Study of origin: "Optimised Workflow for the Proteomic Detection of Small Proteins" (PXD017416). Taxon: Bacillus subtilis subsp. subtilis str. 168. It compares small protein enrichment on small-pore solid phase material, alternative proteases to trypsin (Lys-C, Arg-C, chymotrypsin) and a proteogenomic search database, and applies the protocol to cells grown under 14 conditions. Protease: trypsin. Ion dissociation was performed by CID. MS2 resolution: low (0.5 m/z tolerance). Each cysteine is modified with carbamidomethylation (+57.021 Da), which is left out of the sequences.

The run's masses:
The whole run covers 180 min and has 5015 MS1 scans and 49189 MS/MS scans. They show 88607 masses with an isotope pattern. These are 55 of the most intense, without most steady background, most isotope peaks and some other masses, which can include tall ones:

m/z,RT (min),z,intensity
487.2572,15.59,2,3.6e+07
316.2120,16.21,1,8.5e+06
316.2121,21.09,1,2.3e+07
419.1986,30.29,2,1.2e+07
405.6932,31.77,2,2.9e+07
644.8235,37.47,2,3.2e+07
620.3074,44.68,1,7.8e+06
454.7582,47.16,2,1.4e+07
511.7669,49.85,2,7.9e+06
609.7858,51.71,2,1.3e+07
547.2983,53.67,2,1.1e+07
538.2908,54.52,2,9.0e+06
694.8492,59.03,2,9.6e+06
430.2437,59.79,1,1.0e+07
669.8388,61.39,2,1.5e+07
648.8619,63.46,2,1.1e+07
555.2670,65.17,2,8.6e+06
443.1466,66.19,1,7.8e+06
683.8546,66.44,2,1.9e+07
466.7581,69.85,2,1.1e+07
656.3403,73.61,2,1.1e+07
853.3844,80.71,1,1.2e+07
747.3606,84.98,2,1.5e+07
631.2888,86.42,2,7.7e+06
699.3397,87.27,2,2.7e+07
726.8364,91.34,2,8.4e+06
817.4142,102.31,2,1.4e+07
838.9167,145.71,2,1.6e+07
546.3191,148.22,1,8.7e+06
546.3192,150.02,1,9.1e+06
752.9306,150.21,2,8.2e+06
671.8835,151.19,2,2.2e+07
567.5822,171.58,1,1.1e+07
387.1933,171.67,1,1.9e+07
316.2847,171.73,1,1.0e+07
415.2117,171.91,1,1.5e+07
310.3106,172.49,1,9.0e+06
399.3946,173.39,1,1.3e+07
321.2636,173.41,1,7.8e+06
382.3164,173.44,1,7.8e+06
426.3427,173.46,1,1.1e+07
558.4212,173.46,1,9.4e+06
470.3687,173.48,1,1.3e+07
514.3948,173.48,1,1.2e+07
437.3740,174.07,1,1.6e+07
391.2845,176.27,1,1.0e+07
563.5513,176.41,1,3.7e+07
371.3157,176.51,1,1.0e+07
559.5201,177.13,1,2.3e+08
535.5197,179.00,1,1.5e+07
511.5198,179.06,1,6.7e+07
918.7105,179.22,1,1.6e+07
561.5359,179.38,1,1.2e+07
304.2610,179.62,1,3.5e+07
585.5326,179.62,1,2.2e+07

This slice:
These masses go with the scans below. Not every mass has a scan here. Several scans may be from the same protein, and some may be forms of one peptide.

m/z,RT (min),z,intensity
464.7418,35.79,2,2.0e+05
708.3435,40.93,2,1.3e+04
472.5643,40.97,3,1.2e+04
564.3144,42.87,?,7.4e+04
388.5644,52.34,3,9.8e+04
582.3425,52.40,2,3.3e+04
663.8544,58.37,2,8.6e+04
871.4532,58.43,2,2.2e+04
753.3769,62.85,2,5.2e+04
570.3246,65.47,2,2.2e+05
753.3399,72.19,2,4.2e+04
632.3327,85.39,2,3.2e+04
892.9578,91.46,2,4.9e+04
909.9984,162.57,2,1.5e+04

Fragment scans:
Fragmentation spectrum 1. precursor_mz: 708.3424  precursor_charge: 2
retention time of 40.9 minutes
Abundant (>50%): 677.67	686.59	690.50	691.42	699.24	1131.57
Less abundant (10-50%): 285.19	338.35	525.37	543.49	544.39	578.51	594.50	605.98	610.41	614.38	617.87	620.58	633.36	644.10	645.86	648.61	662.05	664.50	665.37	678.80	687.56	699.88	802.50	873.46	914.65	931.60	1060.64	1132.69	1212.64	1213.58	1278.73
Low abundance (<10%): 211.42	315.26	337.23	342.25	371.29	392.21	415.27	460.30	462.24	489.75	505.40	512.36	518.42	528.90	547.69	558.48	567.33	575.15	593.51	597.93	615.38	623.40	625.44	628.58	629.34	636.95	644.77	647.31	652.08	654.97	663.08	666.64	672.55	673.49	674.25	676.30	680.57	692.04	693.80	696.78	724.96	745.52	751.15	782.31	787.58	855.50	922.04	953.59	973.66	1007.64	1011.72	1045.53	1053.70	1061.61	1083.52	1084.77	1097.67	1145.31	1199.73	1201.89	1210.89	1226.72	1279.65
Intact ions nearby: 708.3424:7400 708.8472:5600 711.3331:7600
Candidate sequences:
1. HFAEETSAPLEGK (prob. 99%)
Protein: Coenzyme A biosynthesis bifunctional protein CoaBC (coaBC, O35033)
Ion assignments: 285.19 = b2 | 315.26 = y3-H2O | 338.35 = b3-H2O | 525.37 = y5-H2O | 543.49 = y5 | 544.39 = y5 iso1 | 614.38 = b5 or y6 | 699.24 = precursor-H2O^2 | 802.50 = y8 | 855.50 = b8-H2O | 873.46 = b8 | 914.65 = y9-NH3 | 931.60 = y9 | 1060.64 = y10 | 1061.61 = y10 iso1 | 1083.52 = b10 | 1131.57 = y11 | 1132.69 = y11 iso1 | 1212.64 = b11 | 1278.73 = y12 | 1279.65 = y12 iso1

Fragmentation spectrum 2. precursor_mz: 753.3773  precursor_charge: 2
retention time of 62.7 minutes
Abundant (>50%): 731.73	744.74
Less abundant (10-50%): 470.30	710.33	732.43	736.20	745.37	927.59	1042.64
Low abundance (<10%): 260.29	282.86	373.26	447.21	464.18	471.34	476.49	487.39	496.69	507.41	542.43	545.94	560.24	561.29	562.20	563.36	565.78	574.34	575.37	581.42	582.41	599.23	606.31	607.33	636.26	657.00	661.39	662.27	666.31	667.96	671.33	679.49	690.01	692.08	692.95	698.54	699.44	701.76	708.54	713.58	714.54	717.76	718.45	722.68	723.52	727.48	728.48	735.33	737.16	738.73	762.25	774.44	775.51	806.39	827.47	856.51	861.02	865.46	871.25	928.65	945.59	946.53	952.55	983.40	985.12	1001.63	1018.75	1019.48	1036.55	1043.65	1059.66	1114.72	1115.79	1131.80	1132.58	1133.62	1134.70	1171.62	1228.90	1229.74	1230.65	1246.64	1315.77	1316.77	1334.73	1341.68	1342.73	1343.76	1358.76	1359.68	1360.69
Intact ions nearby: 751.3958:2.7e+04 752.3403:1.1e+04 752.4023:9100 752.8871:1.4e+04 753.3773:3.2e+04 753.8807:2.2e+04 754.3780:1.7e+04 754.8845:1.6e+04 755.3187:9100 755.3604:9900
Candidate sequences:
1. [Carbamyl]-KYEDAEQEPLLK (prob. 85%)
Protein: Teichoic acid poly(glycerol phosphate) polymerase (tagF, P13485)
Ion assignments: 373.26 = y3 | 447.21 = b3-NH3 | 470.30 = y4 | 471.34 = y4 iso1 | 562.20 = b4-NH3 | 563.36 = b4-NH3 iso1 | 581.42 = y5-H2O | 667.96 = y11^2 | 710.33 = y6-NH3 | 727.48 = y6 | 728.48 = y6 iso1 | 744.74 = precursor-H2O^2 | 762.25 = b6-NH3 | 856.51 = y7 | 927.59 = y8 | 928.65 = y8 iso1 | 1019.48 = b8-NH3 | 1036.55 = b8 | 1042.64 = y9 | 1043.65 = y9 iso1 | 1171.62 = y10 | 1246.64 = b10 | 1334.73 = y11 | 1342.73 = b11-NH3 | 1343.76 = b11-NH3 iso1 | 1359.68 = b11

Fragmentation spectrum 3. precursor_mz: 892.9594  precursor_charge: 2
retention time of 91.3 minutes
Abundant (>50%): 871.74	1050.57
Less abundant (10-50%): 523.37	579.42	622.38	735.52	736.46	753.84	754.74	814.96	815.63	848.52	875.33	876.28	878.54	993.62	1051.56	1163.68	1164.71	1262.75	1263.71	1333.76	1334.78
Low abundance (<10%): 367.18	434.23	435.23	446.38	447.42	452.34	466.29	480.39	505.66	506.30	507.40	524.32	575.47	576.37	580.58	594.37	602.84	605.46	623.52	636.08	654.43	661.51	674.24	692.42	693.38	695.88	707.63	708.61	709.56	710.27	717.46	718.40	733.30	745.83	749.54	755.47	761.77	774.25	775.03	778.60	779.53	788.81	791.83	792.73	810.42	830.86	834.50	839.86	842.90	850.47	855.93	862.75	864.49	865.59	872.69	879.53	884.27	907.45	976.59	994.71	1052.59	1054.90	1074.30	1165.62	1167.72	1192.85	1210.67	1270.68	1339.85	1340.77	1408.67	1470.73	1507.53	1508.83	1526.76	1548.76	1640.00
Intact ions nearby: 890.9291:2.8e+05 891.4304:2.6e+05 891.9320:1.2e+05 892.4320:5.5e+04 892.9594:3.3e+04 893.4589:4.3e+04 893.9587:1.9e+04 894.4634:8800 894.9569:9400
Candidate sequences:
1. [Carbamyl]-IASHAVIGDSTDESVLK (prob. 85%)
Protein: Ktr system potassium uptake protein C (ktrC, P39760)
Ion assignments: 434.23 = b4-H2O | 446.38 = y4 | 452.34 = b4 | 523.37 = b5 | 524.32 = b5 iso1 | 575.47 = y5 | 576.37 = y5 iso1 | 594.37 = a6 | 622.38 = b6 | 623.52 = b6 iso1 | 717.46 = b7-H2O | 735.52 = b7 | 736.46 = b7 iso1 | 754.74 = b15-H2O^2 | 779.53 = y15^2 | 814.96 = y16^2 | 878.54 = y8 | 993.62 = y9 | 1050.57 = y10 | 1051.56 = y10 iso1 | 1163.68 = y11 | 1164.71 = y11 iso1 | 1210.67 = b12 | 1262.75 = y12 | 1263.71 = y12 iso1 | 1333.76 = y13 | 1334.78 = y13 iso1 | 1339.85 = b13 | 1340.77 = b13 iso1 | 1408.67 = b14-H2O | 1470.73 = y14

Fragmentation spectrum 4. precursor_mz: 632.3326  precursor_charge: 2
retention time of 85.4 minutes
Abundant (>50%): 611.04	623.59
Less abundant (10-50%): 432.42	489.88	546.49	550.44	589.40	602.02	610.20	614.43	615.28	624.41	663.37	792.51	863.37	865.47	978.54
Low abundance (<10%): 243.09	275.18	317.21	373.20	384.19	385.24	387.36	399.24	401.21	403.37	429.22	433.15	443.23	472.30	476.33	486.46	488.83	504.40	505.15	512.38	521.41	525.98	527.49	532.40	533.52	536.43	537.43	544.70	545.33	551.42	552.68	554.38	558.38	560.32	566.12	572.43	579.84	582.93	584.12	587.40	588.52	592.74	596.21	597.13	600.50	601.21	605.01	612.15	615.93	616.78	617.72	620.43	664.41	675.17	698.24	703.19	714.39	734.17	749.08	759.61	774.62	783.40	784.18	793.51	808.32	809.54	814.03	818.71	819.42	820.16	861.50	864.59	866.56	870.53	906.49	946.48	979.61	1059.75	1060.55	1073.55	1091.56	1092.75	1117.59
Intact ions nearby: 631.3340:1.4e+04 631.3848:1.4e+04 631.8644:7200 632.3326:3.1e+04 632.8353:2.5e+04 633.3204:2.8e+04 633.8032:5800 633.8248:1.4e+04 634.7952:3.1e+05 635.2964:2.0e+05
Candidate sequences:
1. [Carbamyl]-ELDAELFQKK (prob. 90%)
Protein: Transcriptional regulatory protein MalR (malR, O05251)
Ion assignments: 275.18 = y2 | 373.20 = a3 | 401.21 = b3 | 403.37 = y3 | 432.42 = y7^2 | 472.30 = b4 | 489.88 = y8^2 | 546.49 = y9^2 | 550.44 = y4 | 551.42 = y4 iso1 | 601.21 = b5 | 623.59 = precursor-H2O^2 | 663.37 = y5 | 664.41 = y5 iso1 | 714.39 = b6 | 792.51 = y6 | 793.51 = y6 iso1 | 861.50 = b7 | 863.37 = y7 | 978.54 = y8 | 979.61 = y8 iso1 | 1073.55 = y9-H2O | 1091.56 = y9 | 1117.59 = b9

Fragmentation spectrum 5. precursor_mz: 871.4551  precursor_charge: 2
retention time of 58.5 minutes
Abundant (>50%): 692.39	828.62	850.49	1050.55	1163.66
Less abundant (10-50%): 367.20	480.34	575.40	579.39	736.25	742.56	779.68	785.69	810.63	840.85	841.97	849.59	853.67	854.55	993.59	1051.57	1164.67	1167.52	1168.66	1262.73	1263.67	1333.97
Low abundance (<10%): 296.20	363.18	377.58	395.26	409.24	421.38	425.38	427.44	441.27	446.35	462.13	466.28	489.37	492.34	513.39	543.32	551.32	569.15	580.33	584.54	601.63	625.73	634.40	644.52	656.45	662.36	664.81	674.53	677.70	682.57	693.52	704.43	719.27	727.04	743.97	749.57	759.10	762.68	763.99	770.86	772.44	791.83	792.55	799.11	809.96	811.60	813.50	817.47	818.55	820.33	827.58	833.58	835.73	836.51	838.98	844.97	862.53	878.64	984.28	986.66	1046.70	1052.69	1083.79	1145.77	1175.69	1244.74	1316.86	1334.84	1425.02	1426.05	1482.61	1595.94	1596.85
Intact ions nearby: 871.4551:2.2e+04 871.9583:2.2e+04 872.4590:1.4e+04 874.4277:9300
Compared with scan 3, the neutral mass is about 43.01 Da lighter. The peaks in common include scan 3's y4, y5, y8, y9, y10, y11, y12 and y15^2. Moved by the same mass: scan 3's b4 to 409.24, b5 to 480.34, b6 to 579.39, b7 to 692.39, b12 to 1167.52.
Candidate sequences:
1. IASHAVIGDSTDESVLK (prob. 99%)
Protein: Ktr system potassium uptake protein C (ktrC, P39760)
Ion assignments: 409.24 = b4 | 446.35 = y4 | 480.34 = b5 | 551.32 = a6 | 575.40 = y5 | 579.39 = b6 | 580.33 = b6 iso1 | 674.53 = b7-H2O | 692.39 = b7 | 693.52 = b7 iso1 | 736.25 = y14^2 | 749.57 = b8 | 779.68 = y15^2 | 836.51 = a9 | 862.53 = precursor-H2O^2 | 878.64 = y8 | 993.59 = y9 | 1050.55 = y10 | 1051.57 = y10 iso1 | 1163.66 = y11 | 1164.67 = y11 iso1 | 1167.52 = b12 | 1168.66 = b12 iso1 | 1244.74 = y12-H2O | 1262.73 = y12 | 1263.67 = y12 iso1 | 1595.94 = b16 | 1596.85 = b16 iso1

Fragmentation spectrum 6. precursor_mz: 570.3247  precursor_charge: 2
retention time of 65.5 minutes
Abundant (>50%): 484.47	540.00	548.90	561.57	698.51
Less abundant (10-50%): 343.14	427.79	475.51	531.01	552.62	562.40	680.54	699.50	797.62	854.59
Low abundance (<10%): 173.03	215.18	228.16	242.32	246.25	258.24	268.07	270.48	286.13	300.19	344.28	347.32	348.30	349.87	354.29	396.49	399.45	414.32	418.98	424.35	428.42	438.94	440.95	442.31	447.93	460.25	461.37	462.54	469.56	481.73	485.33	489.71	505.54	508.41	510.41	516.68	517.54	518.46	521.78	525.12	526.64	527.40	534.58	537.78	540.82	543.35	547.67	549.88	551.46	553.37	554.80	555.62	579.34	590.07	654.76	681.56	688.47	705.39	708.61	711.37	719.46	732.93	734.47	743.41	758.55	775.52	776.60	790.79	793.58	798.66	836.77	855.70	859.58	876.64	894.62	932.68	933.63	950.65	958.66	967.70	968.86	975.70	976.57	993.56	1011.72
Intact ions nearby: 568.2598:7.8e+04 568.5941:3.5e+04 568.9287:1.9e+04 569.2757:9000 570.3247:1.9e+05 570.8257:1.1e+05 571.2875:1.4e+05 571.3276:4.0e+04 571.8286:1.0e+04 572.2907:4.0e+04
Candidate sequences:
1. [Carbamyl]-ELGVHTITVK (prob. 85%)
Protein: Ktr system potassium uptake protein C (ktrC, P39760)
Ion assignments: 173.03 = b1 | 246.25 = y2 | 286.13 = b2 | 343.14 = b3 | 347.32 = y3 | 349.87 = y6^2 | 399.45 = y7^2 | 427.79 = y8^2 | 460.25 = y4 | 461.37 = y4 iso1 | 475.51 = y9-H2O^2 | 484.47 = y9^2 | 551.46 = a5 | 579.34 = b5 | 680.54 = b6 or y6-H2O | 698.51 = y6 | 699.50 = y6 iso1 | 775.52 = b7-H2O | 776.60 = b7-H2O iso1 | 793.58 = b7 | 797.62 = y7 | 798.66 = y7 iso1 | 854.59 = y8 | 855.70 = y8 iso1 | 876.64 = b8-H2O | 894.62 = b8 | 950.65 = y9-NH3 | 967.70 = y9 | 968.86 = y9 iso1 | 975.70 = b9-H2O | 976.57 = b9-H2O iso1 | 993.56 = b9

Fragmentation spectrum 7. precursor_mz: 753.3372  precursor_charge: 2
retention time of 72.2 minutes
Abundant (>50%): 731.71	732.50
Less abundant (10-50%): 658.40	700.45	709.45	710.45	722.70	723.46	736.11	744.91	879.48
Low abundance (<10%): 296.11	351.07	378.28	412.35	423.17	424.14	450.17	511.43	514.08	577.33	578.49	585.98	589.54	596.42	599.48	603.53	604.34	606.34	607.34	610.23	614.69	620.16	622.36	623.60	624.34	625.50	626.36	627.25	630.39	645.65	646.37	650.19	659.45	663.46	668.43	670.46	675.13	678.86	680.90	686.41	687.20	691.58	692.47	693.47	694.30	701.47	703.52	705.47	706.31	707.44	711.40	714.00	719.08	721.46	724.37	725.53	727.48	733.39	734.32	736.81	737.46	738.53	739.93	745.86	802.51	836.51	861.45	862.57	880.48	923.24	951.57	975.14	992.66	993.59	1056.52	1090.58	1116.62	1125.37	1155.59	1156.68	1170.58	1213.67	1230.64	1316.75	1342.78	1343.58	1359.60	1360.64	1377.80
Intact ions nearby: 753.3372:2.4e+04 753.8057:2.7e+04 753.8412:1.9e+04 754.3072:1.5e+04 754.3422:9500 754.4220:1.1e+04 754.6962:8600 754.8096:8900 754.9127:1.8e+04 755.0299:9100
Candidate sequences:
1. [Carbamyl]-FCYLESGRSSEK (prob. 85%)
Protein: Teichoic acid poly(glycerol phosphate) polymerase (tagF, P13485)
Ion assignments: 351.07 = b2 | 514.08 = b3 | 599.48 = a4 | 606.34 = y5 | 627.25 = b4 | 646.37 = y6-NH3 | 658.40 = y11^2 | 663.46 = y6 | 861.45 = y8-H2O | 879.48 = y8 | 880.48 = y8 iso1 | 992.66 = y9 | 993.59 = y9 iso1 | 1056.52 = b8 | 1155.59 = y10 | 1156.68 = y10 iso1 | 1359.60 = b11 | 1360.64 = b11 iso1

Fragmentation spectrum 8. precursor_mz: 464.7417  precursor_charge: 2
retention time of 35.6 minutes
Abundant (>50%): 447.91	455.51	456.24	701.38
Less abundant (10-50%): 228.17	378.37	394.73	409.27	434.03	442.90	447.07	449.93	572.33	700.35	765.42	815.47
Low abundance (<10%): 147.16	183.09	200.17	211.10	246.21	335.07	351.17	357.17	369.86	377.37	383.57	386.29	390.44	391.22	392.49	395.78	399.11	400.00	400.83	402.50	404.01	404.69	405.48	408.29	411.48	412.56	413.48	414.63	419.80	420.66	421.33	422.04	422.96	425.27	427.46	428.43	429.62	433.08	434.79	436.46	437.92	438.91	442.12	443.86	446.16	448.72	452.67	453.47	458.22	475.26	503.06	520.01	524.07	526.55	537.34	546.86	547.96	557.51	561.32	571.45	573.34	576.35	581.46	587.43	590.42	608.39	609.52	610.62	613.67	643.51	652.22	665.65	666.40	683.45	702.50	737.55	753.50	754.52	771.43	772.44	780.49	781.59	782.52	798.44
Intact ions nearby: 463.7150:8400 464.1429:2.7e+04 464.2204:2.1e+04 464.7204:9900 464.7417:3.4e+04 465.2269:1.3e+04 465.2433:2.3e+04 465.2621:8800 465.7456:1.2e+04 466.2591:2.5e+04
Candidate sequences:
1. LNEYYVK (prob. 99%)
Protein: Uncharacterized protein YvyC (yvyC, P39737)
Ion assignments: 147.16 = y1 | 200.17 = a2 | 211.10 = b2-NH3 | 228.17 = b2 | 246.21 = y2 | 357.17 = b3 | 391.22 = y3-H2O | 409.27 = y3 | 455.51 = precursor-H2O^2 | 572.33 = y4 | 573.34 = y4 iso1 | 701.38 = y5 | 702.50 = y5 iso1 | 765.42 = b6-NH3 | 798.44 = y6-NH3 | 815.47 = y6

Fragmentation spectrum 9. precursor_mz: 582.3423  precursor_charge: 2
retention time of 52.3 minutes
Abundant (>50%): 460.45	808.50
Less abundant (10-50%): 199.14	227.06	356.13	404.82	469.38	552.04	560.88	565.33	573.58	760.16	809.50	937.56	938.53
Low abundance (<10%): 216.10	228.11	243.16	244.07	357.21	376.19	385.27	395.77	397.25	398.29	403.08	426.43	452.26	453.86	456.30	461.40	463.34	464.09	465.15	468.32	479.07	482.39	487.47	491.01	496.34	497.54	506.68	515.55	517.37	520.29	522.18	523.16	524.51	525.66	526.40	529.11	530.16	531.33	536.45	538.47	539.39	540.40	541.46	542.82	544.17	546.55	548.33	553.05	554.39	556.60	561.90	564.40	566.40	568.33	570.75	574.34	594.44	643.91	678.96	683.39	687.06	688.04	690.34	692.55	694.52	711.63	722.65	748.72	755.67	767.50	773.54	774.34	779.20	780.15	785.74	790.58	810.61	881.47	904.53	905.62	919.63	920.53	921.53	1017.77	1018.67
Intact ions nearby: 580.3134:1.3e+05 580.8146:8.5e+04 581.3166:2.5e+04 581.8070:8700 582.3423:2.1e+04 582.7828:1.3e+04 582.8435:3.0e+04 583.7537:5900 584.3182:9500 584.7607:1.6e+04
Candidate sequences:
1. LLEPSQVHLK (prob. 99%)
Protein: Uncharacterized protein YvyC (yvyC, P39737)
Ion assignments: 199.14 = a2 | 227.06 = b2 | 243.16 = y2-NH3 | 356.13 = b3 | 357.21 = b3 iso1 | 397.25 = y3 | 404.82 = y7^2 | 460.45 = y8-H2O^2 | 469.38 = y8^2 | 496.34 = y4 | 522.18 = b5-H2O | 573.58 = precursor-H2O^2 | 767.50 = b7 | 808.50 = y7 | 809.50 = y7 iso1 | 904.53 = b8 | 937.56 = y8 | 938.53 = y8 iso1

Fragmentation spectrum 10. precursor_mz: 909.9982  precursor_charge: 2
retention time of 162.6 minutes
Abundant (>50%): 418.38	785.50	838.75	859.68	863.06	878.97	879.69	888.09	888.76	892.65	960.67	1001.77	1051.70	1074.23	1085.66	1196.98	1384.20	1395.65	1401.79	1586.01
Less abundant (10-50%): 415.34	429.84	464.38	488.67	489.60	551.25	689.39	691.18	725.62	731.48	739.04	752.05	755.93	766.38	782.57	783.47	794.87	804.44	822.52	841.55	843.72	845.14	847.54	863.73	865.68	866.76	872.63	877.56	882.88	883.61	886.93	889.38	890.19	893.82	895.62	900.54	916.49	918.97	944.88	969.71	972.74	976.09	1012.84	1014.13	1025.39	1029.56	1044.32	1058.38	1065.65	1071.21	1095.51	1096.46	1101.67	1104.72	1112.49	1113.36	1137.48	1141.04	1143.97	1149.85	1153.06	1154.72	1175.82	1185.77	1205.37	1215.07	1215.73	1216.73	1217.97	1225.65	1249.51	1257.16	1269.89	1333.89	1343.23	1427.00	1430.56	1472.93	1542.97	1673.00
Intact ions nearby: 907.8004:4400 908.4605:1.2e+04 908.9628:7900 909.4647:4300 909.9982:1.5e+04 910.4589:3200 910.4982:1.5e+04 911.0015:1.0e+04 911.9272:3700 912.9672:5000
Candidate sequences:
1. [Carbamyl]-LDVSFEILQEIAALSK (prob. 90%)
Protein: Coenzyme A biosynthesis bifunctional protein CoaBC (coaBC, O35033)
Ion assignments: 418.38 = y4 | 489.60 = y5 | 731.48 = y7 | 841.55 = y8-H2O | 847.54 = b7 | 859.68 = y8 | 960.67 = b8 | 972.74 = y9 | 1085.66 = y10 | 1401.79 = b12 | 1472.93 = b13 | 1586.01 = b14 | 1673.00 = b15

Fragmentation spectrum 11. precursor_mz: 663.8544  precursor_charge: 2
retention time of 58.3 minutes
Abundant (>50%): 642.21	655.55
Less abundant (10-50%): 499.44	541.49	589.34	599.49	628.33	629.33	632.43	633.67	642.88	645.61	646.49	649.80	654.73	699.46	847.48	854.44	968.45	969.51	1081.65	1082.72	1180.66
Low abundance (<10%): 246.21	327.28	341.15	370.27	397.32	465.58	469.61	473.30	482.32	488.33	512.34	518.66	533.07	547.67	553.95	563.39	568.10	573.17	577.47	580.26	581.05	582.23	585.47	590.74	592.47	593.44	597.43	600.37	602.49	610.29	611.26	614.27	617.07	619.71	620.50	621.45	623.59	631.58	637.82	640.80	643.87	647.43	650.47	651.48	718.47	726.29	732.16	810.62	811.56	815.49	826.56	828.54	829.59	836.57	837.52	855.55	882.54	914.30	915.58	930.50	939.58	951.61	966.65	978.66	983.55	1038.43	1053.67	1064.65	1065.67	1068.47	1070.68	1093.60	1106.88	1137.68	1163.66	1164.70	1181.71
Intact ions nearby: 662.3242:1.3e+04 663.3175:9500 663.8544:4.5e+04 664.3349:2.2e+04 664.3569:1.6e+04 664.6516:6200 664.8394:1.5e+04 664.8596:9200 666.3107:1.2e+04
Candidate sequences:
1. [Carbamyl]-GRLEEPENIVK (prob. 85%)
Protein: Coenzyme A biosynthesis bifunctional protein CoaBC (coaBC, O35033)
Ion assignments: 246.21 = y2 | 370.27 = b3 | 473.30 = y4 | 482.32 = b4-NH3 | 499.44 = b4 | 541.49 = b9^2 | 602.49 = y5 | 610.29 = b5-H2O | 611.26 = b5-NH3 | 628.33 = b5 | 629.33 = b5 iso1 | 654.73 = precursor-H2O^2 | 699.46 = y6 | 828.54 = y7 | 837.52 = b7-NH3 | 854.44 = b7 | 855.55 = b7 iso1 | 939.58 = y8-H2O | 968.45 = b8 | 969.51 = b8 iso1 | 1064.65 = b9-NH3 | 1065.67 = b9-NH3 iso1 | 1070.68 = y9 | 1081.65 = b9 | 1082.72 = b9 iso1 | 1163.66 = b10-NH3 | 1164.70 = b10-NH3 iso1 | 1180.66 = b10 | 1181.71 = b10 iso1

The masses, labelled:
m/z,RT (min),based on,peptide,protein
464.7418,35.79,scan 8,LNEYYVK,yvyC
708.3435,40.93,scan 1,HFAEETSAPLEGK,coaBC
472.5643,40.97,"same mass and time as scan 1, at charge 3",HFAEETSAPLEGK,coaBC
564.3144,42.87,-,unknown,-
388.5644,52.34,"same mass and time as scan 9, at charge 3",LLEPSQVHLK,yvyC
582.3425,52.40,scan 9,LLEPSQVHLK,yvyC
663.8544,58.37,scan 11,[Carbamyl]-GRLEEPENIVK,coaBC
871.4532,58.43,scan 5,IASHAVIGDSTDESVLK,ktrC
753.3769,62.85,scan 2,[Carbamyl]-KYEDAEQEPLLK,tagF
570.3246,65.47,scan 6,[Carbamyl]-ELGVHTITVK,ktrC
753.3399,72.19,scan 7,[Carbamyl]-FCYLESGRSSEK,tagF
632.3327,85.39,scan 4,[Carbamyl]-ELDAELFQKK,malR
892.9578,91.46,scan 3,[Carbamyl]-IASHAVIGDSTDESVLK,ktrC
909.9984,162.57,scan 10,[Carbamyl]-LDVSFEILQEIAALSK,coaBC

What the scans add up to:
- Scans 1, 10 and 11: 3 peptides of Coenzyme A biosynthesis bifunctional protein CoaBC (coaBC, O35033). These scans cover residues 163-173, 178-190 and 385-400 of its 406 residues.
- Scans 2 and 7: 2 peptides of Teichoic acid poly(glycerol phosphate) polymerase (tagF, P13485). These scans cover residues 117-128 and 726-737 of its 746 residues.
- Scans 3, 5 and 6: 2 peptides of Ktr system potassium uptake protein C (ktrC, P39760). These scans cover residues 44-60 and 90-99 of its 221 residues.
- Scans 8 and 9: 2 peptides of Uncharacterized protein YvyC (yvyC, P39737). These scans cover residues 50-59 and 66-72 of its 109 residues.